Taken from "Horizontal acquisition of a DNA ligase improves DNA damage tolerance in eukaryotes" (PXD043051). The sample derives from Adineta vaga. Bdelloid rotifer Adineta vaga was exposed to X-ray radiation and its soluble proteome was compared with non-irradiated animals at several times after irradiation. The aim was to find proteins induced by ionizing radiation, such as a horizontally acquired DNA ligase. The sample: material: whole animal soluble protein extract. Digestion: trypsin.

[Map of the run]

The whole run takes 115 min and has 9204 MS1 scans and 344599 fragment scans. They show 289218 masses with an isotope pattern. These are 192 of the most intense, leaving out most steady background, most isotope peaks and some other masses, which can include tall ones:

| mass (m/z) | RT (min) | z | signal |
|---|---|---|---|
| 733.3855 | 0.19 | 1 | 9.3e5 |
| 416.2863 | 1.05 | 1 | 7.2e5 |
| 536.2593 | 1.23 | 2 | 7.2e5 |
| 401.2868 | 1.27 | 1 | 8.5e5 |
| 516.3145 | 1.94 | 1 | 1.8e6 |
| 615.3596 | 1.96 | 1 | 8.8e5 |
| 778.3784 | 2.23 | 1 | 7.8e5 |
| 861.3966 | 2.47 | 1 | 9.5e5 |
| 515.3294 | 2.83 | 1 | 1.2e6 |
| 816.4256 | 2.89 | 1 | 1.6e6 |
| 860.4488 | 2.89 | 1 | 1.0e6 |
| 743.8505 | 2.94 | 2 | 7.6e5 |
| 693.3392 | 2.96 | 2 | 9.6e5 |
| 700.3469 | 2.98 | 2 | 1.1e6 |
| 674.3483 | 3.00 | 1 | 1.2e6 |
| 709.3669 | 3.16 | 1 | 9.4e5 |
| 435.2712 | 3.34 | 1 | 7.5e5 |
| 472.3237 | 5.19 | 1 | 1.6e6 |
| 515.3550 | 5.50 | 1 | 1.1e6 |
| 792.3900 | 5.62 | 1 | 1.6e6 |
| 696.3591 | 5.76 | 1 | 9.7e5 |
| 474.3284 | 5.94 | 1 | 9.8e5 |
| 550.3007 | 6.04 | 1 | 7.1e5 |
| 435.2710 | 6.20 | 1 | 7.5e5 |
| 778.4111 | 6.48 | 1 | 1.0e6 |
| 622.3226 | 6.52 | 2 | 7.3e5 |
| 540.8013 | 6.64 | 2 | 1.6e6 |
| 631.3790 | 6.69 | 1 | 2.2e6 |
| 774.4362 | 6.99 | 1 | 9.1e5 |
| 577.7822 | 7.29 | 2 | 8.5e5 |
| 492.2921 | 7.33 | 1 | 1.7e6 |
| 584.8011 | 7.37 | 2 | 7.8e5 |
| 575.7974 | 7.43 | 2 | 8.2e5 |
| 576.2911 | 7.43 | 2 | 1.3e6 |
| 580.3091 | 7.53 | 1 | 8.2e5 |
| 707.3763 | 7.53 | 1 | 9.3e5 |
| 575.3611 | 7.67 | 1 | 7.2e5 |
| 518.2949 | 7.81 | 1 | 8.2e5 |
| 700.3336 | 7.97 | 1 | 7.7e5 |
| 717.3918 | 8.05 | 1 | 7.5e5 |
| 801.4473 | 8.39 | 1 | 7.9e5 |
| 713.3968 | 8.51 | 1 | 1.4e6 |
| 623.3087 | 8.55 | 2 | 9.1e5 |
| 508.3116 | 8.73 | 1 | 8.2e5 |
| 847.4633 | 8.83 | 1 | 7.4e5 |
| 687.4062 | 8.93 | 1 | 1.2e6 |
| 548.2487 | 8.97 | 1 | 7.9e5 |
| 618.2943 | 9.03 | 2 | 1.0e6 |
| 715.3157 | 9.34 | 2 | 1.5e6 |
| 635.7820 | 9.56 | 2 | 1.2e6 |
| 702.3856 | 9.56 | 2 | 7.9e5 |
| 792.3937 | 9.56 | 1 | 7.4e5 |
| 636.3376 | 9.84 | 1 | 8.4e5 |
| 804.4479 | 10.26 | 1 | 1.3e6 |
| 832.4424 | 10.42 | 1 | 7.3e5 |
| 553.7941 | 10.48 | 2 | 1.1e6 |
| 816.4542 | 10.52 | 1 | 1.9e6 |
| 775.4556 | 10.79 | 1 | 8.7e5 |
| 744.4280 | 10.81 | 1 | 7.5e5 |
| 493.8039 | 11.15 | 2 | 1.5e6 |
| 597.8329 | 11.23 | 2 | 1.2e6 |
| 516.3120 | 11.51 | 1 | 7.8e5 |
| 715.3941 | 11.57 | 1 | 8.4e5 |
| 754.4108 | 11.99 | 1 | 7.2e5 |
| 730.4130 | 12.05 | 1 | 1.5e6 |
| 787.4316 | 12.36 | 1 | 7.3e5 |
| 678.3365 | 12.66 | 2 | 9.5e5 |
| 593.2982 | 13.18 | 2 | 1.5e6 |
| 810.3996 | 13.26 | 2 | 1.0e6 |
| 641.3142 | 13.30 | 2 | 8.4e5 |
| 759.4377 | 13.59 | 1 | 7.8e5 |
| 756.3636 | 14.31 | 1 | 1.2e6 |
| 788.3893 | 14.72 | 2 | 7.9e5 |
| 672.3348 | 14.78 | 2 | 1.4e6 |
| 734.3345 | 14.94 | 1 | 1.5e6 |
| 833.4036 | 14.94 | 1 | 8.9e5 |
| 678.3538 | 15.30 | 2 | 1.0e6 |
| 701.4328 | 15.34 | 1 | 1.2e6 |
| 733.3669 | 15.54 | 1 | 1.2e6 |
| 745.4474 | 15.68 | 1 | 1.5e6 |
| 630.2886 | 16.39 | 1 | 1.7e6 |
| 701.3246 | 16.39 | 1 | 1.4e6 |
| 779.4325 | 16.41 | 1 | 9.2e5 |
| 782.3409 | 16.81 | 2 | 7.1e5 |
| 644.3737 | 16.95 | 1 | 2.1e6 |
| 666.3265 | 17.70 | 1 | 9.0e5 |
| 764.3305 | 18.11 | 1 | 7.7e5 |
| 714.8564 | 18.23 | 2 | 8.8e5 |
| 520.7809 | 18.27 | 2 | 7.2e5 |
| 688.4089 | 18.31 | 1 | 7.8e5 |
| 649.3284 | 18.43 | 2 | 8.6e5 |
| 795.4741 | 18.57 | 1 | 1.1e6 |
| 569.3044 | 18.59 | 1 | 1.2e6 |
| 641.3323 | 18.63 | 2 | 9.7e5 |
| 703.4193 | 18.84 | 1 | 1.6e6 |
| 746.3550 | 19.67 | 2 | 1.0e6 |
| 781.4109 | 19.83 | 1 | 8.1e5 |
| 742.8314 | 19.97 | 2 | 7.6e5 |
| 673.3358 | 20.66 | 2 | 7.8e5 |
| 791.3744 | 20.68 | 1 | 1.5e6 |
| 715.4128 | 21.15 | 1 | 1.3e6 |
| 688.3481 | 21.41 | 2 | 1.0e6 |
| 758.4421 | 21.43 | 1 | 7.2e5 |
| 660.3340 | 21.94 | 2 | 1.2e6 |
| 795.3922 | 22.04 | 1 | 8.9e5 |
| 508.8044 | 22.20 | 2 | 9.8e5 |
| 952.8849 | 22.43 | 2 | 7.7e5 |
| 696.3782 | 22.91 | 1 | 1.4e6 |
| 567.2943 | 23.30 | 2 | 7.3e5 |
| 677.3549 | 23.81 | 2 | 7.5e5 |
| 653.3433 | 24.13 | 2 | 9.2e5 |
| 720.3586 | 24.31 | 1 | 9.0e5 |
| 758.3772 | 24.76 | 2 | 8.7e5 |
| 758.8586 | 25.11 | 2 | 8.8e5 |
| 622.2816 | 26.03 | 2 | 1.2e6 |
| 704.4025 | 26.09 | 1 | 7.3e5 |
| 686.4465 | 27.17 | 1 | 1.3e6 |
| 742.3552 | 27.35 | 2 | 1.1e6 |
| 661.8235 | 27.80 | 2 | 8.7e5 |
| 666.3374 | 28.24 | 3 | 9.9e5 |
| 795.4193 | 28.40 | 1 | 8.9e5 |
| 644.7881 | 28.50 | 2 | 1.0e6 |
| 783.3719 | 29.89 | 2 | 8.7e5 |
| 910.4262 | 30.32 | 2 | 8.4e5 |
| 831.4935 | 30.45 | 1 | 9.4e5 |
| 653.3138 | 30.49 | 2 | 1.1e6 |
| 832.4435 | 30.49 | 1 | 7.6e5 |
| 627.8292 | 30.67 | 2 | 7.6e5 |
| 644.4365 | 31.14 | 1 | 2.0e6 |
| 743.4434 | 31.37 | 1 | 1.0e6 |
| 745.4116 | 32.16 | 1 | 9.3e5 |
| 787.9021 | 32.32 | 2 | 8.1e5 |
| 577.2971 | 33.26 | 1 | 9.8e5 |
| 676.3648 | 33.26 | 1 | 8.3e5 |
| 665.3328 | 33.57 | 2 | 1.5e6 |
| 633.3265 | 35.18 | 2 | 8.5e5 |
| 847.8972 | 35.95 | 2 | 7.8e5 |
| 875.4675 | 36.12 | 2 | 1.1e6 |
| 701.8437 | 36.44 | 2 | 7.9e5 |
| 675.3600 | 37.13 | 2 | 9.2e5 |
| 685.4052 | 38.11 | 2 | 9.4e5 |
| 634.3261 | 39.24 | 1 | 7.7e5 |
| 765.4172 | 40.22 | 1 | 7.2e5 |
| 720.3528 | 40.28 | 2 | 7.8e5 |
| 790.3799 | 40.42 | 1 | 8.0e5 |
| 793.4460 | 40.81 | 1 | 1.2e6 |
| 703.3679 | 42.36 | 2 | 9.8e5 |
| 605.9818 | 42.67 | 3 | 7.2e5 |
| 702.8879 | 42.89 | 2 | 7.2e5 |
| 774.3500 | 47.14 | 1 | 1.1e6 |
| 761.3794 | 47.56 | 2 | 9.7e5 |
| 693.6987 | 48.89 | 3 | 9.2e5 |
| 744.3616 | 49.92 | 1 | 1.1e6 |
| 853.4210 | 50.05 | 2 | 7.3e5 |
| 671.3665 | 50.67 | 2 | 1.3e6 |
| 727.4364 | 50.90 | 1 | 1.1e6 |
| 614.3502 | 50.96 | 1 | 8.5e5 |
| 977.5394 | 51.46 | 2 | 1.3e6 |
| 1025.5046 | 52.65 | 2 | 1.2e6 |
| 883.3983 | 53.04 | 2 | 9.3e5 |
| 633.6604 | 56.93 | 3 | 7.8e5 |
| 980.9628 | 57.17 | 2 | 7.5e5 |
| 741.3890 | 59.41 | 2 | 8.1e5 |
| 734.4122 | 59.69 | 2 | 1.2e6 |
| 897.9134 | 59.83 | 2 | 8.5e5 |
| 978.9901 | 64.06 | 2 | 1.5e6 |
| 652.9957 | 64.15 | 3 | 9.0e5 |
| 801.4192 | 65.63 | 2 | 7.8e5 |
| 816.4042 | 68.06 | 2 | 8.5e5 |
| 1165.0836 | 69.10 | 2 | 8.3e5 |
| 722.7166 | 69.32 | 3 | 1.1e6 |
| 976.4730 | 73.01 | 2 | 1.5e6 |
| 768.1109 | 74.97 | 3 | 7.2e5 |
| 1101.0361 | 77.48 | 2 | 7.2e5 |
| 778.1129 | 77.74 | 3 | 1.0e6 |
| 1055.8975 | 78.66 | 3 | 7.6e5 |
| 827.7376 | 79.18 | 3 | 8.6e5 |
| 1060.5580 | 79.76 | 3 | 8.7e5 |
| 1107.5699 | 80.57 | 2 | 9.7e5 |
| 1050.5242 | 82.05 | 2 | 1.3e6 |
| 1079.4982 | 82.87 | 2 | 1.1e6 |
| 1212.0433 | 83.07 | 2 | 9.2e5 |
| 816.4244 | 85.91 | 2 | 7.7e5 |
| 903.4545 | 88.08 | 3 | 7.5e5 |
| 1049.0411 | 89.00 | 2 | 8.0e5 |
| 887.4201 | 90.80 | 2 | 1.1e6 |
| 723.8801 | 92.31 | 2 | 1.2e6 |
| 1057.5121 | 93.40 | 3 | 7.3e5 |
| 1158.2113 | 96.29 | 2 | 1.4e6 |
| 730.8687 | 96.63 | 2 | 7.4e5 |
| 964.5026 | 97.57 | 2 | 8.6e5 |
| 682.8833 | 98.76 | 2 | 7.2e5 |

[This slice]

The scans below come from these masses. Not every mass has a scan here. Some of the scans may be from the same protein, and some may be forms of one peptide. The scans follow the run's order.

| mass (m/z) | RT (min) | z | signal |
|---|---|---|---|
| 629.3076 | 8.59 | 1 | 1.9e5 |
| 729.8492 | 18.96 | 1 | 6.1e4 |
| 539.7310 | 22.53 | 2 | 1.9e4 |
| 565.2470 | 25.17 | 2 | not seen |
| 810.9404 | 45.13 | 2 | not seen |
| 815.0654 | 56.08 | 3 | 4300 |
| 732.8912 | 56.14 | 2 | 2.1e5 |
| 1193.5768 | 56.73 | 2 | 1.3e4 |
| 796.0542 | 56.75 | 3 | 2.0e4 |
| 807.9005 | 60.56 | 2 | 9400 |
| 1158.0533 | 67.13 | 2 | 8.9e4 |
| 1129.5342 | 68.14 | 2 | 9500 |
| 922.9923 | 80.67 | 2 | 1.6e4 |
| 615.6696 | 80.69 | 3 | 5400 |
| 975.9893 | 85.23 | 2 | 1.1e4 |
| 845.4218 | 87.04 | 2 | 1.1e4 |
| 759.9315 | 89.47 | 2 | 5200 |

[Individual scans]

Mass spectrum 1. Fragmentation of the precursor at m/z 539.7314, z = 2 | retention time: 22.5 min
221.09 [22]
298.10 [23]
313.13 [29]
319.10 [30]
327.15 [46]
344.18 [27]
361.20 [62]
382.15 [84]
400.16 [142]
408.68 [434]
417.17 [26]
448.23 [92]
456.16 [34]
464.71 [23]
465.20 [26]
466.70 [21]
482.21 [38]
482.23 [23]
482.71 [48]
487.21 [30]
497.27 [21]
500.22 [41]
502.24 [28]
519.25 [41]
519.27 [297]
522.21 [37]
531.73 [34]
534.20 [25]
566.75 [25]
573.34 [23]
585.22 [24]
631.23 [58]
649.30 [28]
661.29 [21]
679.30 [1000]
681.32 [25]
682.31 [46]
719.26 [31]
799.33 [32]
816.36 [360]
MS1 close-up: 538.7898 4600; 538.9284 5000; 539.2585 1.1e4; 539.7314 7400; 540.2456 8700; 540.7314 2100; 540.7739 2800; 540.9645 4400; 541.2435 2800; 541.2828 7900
Matches:
1) DFHC[+57.0215]ASWR (prob. 0.99)
Fragment annotation:
- int. HC[+57.0215], 298.10
- y2-NH3, 344.18
- y2, 361.20
- b3-H2O, 382.15
- b3, 400.16
- y6^2+, 408.68
- y3, 448.23
- y7^2+, 482.21
- y4-NH3, 502.24
- y4, 519.27
- b5, 631.23
- y5-H2O, 661.29
- y5, 679.30
- y6-NH3, 799.33
- y6, 816.36

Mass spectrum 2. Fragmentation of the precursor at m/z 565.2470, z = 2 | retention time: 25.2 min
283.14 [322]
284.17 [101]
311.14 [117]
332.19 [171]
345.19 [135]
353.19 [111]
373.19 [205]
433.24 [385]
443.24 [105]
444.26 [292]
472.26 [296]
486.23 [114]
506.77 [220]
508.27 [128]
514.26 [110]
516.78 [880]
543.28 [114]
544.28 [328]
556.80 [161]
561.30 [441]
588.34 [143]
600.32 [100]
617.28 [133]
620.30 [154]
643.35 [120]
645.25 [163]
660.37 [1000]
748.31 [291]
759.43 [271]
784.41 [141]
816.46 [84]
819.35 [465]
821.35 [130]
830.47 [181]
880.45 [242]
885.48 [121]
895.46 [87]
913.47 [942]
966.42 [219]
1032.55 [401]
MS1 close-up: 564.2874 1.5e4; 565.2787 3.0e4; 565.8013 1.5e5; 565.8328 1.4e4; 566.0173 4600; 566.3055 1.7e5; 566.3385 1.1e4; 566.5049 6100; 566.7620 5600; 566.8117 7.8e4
Matches:
1) YFAMMDSHK (prob. 0.99)
Fragment annotation:
- a2, 283.14
- y2, 284.17
- b2, 311.14
- y4, 486.23
- y5, 617.28
- y6, 748.31
- y7, 819.35
- y8, 966.42

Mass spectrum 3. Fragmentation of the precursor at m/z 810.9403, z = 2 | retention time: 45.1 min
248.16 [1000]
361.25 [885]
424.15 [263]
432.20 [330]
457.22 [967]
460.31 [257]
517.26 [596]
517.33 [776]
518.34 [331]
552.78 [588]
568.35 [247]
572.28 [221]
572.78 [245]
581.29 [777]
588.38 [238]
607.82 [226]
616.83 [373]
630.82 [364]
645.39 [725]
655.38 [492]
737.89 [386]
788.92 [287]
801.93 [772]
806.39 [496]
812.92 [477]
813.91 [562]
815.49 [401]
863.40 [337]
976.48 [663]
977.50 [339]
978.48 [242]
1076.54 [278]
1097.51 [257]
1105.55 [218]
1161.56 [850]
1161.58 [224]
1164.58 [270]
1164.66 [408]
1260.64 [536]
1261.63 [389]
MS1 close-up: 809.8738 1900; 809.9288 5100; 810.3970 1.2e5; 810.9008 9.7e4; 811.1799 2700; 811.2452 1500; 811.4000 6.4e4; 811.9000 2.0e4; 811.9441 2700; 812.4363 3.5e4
Matches:
1) RANDSTFGLAAGVITK (prob. 0.90)
Fragment annotation:
- y2, 248.16
- y3, 361.25
- b4, 457.22
- y4, 460.31
- b10^2+, 517.26
- y5, 517.33
- b11^2+, 552.78
- b12-H2O^2+, 572.28
- b12-NH3^2+, 572.78
- b12^2+, 581.29
- y6, 588.38
- b13^2+, 630.82
- b15^2+, 737.89
- prec-H2O^2+, 801.93
- b12, 1161.56
- y12, 1164.66
- b13, 1260.64

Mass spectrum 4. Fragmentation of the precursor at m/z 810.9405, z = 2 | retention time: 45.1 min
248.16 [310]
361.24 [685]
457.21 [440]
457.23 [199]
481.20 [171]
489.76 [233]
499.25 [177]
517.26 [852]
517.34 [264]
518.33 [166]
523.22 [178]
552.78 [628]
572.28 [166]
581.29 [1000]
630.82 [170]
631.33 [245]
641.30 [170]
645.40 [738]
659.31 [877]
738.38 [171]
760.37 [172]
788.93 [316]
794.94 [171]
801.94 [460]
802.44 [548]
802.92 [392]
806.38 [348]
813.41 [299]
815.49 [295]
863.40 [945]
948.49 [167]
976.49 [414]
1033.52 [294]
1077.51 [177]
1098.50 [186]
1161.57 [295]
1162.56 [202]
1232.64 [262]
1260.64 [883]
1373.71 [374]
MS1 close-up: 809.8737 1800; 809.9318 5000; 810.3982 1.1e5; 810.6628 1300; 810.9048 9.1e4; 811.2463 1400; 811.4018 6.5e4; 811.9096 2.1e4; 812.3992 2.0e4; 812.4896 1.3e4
The same precursor as scan 3 and at about the same time. Shared peaks include that scan's b11^2+, b12, b12^2+, b13, b13^2+, y2, y3 and y5.
Matches:
1) RANDSTFGLAAGVITK (prob. 0.90)
Fragment annotation:
- y2, 248.16
- y3, 361.24
- b4, 457.21
- b10^2+, 517.26
- y5, 517.34
- b11^2+, 552.78
- b12-H2O^2+, 572.28
- b12^2+, 581.29
- b13^2+, 630.82
- prec-H2O^2+, 801.94
- prec-NH3^2+, 802.44
- b10, 1033.52
- b12, 1161.57
- a13, 1232.64
- b13, 1260.64
- b14, 1373.71

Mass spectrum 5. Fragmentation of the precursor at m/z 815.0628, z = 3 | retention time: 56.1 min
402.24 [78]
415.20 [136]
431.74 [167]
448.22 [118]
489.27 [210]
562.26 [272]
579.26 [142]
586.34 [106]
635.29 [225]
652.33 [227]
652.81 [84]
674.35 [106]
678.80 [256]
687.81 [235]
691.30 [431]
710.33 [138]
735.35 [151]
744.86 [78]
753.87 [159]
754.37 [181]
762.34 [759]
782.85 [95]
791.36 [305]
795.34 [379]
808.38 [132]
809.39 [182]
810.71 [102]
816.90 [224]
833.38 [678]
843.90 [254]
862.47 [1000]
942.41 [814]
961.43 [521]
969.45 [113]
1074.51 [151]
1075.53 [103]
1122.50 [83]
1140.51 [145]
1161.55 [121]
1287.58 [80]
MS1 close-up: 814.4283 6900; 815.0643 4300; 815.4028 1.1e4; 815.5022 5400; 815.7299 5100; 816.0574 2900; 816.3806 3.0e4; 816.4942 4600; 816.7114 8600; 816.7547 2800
Matches:
1) K[+57.0215]VNMLGGNFGGGDNYPIYSGPTK (prob. 0.20)
2) KVNMLGGNFGGGD[+57.0215]NYPIYSGPTK (prob. 0.15)
Localization is not certain.
Fragment annotation under the best match:
- y4, 402.24
- y8^2+, 431.74
- y5, 489.27
- y6, 652.33
- b13^2+, 652.81
- b15-NH3^2+, 782.85
- b15^2+, 791.36
- prec-NH3^3+, 809.39
- y16^2+, 843.90
- y8, 862.47
- b18-NH3^2+, 969.45
- b10, 1075.53
- b13-NH3, 1287.58

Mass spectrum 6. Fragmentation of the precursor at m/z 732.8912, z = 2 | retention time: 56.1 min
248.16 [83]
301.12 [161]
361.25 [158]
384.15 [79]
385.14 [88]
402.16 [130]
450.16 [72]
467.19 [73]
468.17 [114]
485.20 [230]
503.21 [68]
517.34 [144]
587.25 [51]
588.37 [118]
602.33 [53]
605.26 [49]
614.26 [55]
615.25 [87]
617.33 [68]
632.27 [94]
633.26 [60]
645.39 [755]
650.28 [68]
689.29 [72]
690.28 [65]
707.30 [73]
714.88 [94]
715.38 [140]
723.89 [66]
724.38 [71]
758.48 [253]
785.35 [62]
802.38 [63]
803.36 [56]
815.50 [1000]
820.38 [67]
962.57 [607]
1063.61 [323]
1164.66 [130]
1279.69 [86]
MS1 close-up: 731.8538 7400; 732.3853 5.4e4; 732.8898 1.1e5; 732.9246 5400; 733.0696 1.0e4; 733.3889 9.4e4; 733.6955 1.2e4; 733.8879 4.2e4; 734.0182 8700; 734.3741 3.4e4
Matches:
1) ANDTSFGLAAGVITK (prob. 0.40)
2) ANDSTFGLAAGVITK (prob. 0.35)
Two adjacent residues could be the other way round.
Fragment annotation under the best match:
- y2, 248.16
- b3, 301.12
- y3, 361.25
- b4-H2O, 384.15
- b4, 402.16
- y5, 517.34
- y6, 588.37
- prec-H2O^2+, 723.89
- prec-NH3^2+, 724.38
- y11, 1063.61
- y12, 1164.66
- y13, 1279.69

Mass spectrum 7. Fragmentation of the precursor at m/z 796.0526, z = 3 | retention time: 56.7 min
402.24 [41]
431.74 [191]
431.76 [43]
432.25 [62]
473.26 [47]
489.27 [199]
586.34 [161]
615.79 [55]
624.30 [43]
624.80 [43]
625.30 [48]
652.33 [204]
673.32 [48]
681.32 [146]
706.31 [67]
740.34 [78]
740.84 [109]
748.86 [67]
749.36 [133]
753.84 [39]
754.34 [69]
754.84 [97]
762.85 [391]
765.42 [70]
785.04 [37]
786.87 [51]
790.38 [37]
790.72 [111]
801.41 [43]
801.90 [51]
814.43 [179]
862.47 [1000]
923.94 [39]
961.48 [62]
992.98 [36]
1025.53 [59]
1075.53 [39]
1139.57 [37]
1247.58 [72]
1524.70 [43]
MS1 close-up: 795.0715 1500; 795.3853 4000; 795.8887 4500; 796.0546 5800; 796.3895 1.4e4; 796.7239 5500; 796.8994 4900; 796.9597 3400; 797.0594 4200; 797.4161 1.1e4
Matches:
1) KVNMLGGNFGGGDNYPIYSGPTK (prob. 0.99)
Fragment annotation:
- y4, 402.24
- y8^2+, 431.74
- b4, 473.26
- y5, 489.27
- b5, 586.34
- b13-NH3^2+, 615.79
- b13^2+, 624.30
- b13^2+ 13C, 624.80
- b13^2+ 13C2, 625.30
- y6, 652.33
- b14^2+, 681.32
- b15-H2O^2+, 753.84
- b15-NH3^2+, 754.34
- b15-NH3^2+ 13C, 754.84
- b15^2+, 762.85
- y7, 765.42
- y15^2+, 786.87
- prec-NH3^3+, 790.38
- b8, 814.43
- y8, 862.47
- b9, 961.48
- b19^2+, 992.98
- y9, 1025.53
- b11, 1075.53
- y10, 1139.57
- b13, 1247.58
- b15, 1524.70

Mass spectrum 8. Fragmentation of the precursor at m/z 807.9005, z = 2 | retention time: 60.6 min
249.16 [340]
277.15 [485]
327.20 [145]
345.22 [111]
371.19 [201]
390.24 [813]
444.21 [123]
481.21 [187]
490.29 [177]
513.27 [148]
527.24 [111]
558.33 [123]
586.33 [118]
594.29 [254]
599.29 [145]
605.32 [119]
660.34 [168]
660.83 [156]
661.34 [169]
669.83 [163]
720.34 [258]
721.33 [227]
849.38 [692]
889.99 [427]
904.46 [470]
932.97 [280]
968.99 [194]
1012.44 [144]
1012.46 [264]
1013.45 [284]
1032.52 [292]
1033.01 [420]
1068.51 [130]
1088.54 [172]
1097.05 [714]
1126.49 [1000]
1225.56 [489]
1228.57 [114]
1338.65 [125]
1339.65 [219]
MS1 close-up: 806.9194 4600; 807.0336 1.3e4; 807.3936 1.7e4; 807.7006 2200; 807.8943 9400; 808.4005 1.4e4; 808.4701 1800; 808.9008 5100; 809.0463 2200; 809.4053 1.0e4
Matches:
1) LYLVNYEDDTLEK (prob. 0.50)
2) LYIVNYEDDTLEK (prob. 0.50)
Leucine and isoleucine cannot be told apart here.
Fragment annotation under the best match:
- a2, 249.16
- b2, 277.15
- int. LVN, 327.20
- b3, 390.24
- y4, 490.29
- b5-NH3, 586.33
- y5, 605.32
- y11-H2O^2+, 660.83
- y11^2+, 669.83
- y6, 720.34
- y7, 849.38
- y8, 1012.46
- y8 13C, 1013.45
- y9, 1126.49
- y10, 1225.56
- y11, 1338.65
- b11, 1339.65

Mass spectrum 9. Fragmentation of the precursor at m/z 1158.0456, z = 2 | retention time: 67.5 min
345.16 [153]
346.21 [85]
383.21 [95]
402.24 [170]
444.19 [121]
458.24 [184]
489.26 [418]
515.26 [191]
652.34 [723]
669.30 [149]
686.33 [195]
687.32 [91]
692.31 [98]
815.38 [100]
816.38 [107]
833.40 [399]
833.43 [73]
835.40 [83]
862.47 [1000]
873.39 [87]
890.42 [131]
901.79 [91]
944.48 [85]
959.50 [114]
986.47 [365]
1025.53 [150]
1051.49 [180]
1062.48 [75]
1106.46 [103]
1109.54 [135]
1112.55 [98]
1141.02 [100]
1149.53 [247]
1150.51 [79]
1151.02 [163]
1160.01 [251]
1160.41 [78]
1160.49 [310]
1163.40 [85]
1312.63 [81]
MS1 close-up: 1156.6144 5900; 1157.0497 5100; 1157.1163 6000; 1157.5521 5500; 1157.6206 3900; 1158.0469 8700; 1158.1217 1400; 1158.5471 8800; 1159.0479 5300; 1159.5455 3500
Compared with scan 7, the neutral mass is about 71.06 Da lighter. The peaks in common include scan 7's y4, y5, y6, y8 and y9. Moved by the same mass: that scan's b9 to 890.42.
Matches:
1) VNMLGGNFGGGD[+57.0215]NYPIYSGPTK (prob. 0.70)
Fragment annotation:
- b3, 345.16
- y4, 402.24
- b4, 458.24
- y5, 489.26
- b5, 515.26
- y6, 652.34
- b7-NH3, 669.30
- b7, 686.33
- y15^2+, 815.38
- b8-NH3, 816.38
- b8, 833.40
- y8, 862.47
- b9-NH3, 873.39
- b9, 890.42
- y9, 1025.53
- y20^2+, 1051.49
- prec-NH3^2+, 1149.53

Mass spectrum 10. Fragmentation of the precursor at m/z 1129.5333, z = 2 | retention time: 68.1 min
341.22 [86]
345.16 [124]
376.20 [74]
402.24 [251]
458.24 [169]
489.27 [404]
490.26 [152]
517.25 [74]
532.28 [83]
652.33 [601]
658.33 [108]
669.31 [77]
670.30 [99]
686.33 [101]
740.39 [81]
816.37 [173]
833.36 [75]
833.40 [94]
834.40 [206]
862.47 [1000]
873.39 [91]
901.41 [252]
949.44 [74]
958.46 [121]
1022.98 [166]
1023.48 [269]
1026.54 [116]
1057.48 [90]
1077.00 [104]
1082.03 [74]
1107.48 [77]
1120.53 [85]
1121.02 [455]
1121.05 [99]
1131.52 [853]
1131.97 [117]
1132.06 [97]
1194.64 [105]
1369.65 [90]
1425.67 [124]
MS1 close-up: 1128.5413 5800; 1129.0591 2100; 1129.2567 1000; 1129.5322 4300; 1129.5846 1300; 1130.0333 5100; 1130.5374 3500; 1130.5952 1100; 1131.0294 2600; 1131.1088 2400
Relative to scan 7, this peptide measures about 128.08 Da lighter. Recurring here: that scan's y4, y5, y6 and y8. Moved by the same mass: scan 7's b5 to 458.24 (b4 here), b8 to 686.33 (b7 here), b9 to 833.40 (b8 here).
Matches:
1) VNMLGGNFGGGDNYPIYSGPTK (prob. 0.90)
Fragment annotation:
- b3, 345.16
- y4, 402.24
- b4, 458.24
- y5, 489.27
- y6, 652.33
- a7, 658.33
- b7-NH3, 669.31
- b7, 686.33
- b8-NH3, 816.37
- b8, 833.40
- y8, 862.47
- b9-NH3, 873.39
- y20^2+, 1022.98
- y20^2+ 13C, 1023.48
- prec-H2O^2+, 1120.53
- prec-NH3^2+, 1121.02
- y14, 1425.67

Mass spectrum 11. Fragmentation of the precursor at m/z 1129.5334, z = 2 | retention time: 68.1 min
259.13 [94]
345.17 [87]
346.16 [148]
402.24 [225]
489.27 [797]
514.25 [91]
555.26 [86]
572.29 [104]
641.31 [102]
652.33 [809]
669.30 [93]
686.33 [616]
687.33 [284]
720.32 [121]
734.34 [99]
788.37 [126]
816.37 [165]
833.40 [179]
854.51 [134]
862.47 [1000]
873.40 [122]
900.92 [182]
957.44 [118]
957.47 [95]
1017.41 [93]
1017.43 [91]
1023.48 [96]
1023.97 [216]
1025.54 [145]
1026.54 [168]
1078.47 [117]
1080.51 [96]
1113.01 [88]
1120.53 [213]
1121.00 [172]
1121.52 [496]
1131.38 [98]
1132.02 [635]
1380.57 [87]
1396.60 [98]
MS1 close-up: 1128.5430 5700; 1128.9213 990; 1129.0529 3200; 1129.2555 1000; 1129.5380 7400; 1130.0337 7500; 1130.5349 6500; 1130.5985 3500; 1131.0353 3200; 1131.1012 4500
The same precursor as scan 10 and at about the same time. Recurring here: that scan's b3, b7, b8, y4, y5, y6 and y8.
Matches:
1) VNMLGGNFGGGDNYPIYSGPTK (prob. 0.90)
Fragment annotation:
- b3, 345.17
- y4, 402.24
- y5, 489.27
- b6-NH3, 555.26
- b6, 572.29
- y6, 652.33
- b7-NH3, 669.30
- b7, 686.33
- b8-NH3, 816.37
- b8, 833.40
- y8, 862.47
- b9-NH3, 873.40
- y18^2+, 900.92
- y19^2+, 957.44
- y9, 1025.54
- y9 13C, 1026.54
- prec-H2O^2+, 1120.53
- b14, 1396.60

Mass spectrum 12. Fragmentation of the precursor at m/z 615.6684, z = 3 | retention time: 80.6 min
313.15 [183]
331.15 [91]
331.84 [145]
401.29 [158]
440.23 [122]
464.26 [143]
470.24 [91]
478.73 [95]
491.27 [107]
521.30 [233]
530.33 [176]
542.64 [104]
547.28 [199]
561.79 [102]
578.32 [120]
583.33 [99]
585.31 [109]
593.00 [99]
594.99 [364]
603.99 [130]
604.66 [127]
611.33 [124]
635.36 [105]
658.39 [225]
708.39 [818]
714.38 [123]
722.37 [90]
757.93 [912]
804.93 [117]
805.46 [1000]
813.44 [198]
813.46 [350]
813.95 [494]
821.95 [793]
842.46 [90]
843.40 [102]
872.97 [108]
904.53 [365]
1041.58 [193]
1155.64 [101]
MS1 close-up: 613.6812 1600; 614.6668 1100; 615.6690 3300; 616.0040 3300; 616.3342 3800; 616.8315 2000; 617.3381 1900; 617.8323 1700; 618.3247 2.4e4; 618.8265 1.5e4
Matches:
1) TTQVFLNHVFQELIR (prob. 0.90)
Fragment annotation:
- b3-H2O, 313.15
- y3, 401.29
- int. LNHV, 464.26
- y8^2+, 521.30
- y4, 530.33
- y9^2+, 578.32
- b10-H2O^2+, 585.31
- y5, 658.39
- y11^2+, 708.39
- y12^2+, 757.93
- y6, 805.46
- y13-NH3^2+, 813.44
- y13^2+, 821.95
- y7, 904.53
- y8, 1041.58
- y9, 1155.64

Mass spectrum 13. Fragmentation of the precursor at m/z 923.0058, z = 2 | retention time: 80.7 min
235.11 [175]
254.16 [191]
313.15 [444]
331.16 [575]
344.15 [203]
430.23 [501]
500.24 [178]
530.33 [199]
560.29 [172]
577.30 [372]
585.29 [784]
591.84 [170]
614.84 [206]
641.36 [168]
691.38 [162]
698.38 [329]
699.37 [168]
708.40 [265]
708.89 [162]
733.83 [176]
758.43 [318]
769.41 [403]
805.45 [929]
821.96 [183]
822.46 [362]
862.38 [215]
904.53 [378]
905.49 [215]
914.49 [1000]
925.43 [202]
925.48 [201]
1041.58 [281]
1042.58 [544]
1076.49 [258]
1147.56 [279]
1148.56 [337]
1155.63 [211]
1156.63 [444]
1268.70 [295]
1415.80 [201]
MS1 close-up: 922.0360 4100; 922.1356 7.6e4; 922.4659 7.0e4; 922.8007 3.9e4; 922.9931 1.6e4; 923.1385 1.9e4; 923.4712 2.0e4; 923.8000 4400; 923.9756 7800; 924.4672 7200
The same neutral mass as scan 12, at another charge and at about the same time. Recurring here: that scan's y4, y6, y7, y8, y9, y11^2+ and y13^2+.
Matches:
1) TTQVFLNHVFQELIR (prob. 0.99)
Fragment annotation:
- b3-H2O, 313.15
- b3, 331.16
- b4, 430.23
- y4, 530.33
- b5, 577.30
- y5-NH3, 641.36
- y11^2+, 708.40
- y6, 805.45
- y13^2+, 821.96
- y7, 904.53
- prec-NH3^2+, 914.49
- y8, 1041.58
- y9, 1155.63
- y10, 1268.70
- y11, 1415.80

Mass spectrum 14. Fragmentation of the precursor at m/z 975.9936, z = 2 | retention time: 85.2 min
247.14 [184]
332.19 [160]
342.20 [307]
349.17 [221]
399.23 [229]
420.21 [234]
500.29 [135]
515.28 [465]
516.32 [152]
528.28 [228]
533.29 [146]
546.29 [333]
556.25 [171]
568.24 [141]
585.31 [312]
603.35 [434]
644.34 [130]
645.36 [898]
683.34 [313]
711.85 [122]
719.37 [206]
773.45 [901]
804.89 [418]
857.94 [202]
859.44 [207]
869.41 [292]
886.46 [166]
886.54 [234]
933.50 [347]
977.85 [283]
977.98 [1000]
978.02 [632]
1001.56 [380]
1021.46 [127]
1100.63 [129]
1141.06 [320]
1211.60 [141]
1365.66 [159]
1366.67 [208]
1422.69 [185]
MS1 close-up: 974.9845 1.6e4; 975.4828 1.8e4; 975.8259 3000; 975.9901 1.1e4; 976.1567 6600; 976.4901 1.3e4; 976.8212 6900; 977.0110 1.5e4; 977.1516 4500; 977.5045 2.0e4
Matches:
1) VIEWGPDGYTLWVASEK selected as M+1 (prob. 0.90)
Fragment annotation:
- b3, 342.20
- a4, 500.29
- y5-H2O, 515.28
- b4, 528.28
- y5, 533.29
- b5, 585.31
- y12^2+, 683.34
- y13^2+, 711.85
- y6, 719.37
- y14^2+, 804.89
- y15^2+, 869.41
- y8, 933.50
- y12, 1365.66
- y13, 1422.69

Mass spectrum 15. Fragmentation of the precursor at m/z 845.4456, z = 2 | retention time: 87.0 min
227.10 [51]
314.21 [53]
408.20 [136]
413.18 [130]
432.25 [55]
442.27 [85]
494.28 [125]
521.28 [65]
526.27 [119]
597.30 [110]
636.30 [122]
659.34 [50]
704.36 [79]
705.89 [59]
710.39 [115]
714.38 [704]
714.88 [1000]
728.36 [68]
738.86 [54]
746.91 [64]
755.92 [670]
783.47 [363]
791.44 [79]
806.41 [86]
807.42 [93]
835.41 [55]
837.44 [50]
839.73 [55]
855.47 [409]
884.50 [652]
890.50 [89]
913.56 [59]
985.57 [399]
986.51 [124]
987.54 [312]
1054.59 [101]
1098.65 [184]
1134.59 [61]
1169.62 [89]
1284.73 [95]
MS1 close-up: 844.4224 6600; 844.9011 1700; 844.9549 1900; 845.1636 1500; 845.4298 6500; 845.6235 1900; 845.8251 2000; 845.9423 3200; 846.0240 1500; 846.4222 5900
Matches:
1) LSLDQFMPDIQINR (prob. 0.40)
Fragment annotation:
- b3, 314.21
- b6, 704.36
- b7, 835.41
- y7, 855.47
- y8, 986.51

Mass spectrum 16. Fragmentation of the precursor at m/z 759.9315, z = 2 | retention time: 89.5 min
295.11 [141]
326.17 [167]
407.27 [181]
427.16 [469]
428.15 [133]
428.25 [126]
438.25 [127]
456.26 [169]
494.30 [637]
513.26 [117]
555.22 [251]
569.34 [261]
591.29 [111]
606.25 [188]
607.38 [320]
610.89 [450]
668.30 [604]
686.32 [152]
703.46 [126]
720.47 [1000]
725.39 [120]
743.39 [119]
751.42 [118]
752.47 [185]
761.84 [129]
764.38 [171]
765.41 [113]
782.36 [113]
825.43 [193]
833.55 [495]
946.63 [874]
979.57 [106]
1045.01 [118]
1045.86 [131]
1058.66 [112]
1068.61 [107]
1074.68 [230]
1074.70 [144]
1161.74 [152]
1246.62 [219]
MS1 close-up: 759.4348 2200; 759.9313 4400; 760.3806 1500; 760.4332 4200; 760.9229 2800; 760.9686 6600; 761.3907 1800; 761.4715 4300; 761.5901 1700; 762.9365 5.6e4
Matches:
1) ENSNQLILLSFLK (prob. 0.99)
Fragment annotation:
- y3, 407.27
- b4-H2O, 427.16
- b4-NH3, 428.15
- y4, 494.30
- b5-H2O, 555.22
- y5, 607.38
- b6-H2O, 668.30
- b6, 686.32
- y6, 720.47
- prec-NH3^2+, 751.42
- b7-NH3, 782.36
- y7, 833.55
- y8, 946.63
- y9, 1074.70

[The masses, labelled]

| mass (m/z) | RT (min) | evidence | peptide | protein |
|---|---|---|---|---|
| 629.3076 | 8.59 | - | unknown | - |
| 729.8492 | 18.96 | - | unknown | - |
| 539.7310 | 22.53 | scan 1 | DFHC[+57.0215]ASWR | Uncharacterized protein (A0A813PJ50) |
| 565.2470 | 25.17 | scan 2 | YFAMMDSHK | Uncharacterized protein (A0A813PJ50) |
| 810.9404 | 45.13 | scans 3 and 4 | RANDSTFGLAAGVITK | Aldehyde dehydrogenase domain-containing protein (A0A815HXQ0) |
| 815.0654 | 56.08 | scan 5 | K[+57.0215]VNMLGGNFGGGDNYPIYSGPTK (only a guess) | Uncharacterized protein (A0A813PJ50), if the peptide is right |
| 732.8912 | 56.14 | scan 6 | ANDTSFGLAAGVITK (only a guess) | - |
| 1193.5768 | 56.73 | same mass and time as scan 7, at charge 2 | KVNMLGGNFGGGDNYPIYSGPTK | Uncharacterized protein (A0A813PJ50) |
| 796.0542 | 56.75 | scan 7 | KVNMLGGNFGGGDNYPIYSGPTK | Uncharacterized protein (A0A813PJ50) |
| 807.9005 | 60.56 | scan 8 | LYLVNYEDDTLEK (I or L uncertain) | LRAT domain-containing protein (A0A814NIF7) |
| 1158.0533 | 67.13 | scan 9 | VNMLGGNFGGGD[+57.0215]NYPIYSGPTK (uncertain) | Uncharacterized protein (A0A813PJ50), if the peptide is right |
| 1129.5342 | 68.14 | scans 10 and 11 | VNMLGGNFGGGDNYPIYSGPTK | Uncharacterized protein (A0A813PJ50) |
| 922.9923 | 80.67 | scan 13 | TTQVFLNHVFQELIR | Protein RIC1 homolog (A0A814JQZ8) |
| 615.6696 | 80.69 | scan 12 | TTQVFLNHVFQELIR | Protein RIC1 homolog (A0A814JQZ8) |
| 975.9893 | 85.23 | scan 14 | VIEWGPDGYTLWVASEK selected as M+1 | Protein RIC1 homolog (A0A814JQZ8) |
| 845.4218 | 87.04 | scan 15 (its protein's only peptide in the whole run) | LSLDQFMPDIQINR (only a guess) | RGS domain-containing protein (A0A813NXB4), if the peptide is right (rests on one peptide) |
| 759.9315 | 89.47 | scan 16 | ENSNQLILLSFLK | Protein RIC1 homolog (A0A814JQZ8) |

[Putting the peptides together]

- Scans 1, 2, 7, 10 and 11: 4 peptides of Uncharacterized protein (EDS130_LOCUS24830, A0A813PJ50, Adineta ricciae). These scans cover residues 386-416 and 422-430 of its 459 residues. Scans 5 and 9 may belong here too.
- Scans 12, 13, 14 and 16: 3 peptides of Protein RIC1 homolog (XAT740_LOCUS15243, A0A814JQZ8, Adineta ricciae). These scans cover residues 367-383, 399-411 and 789-803 of its 1645 residues.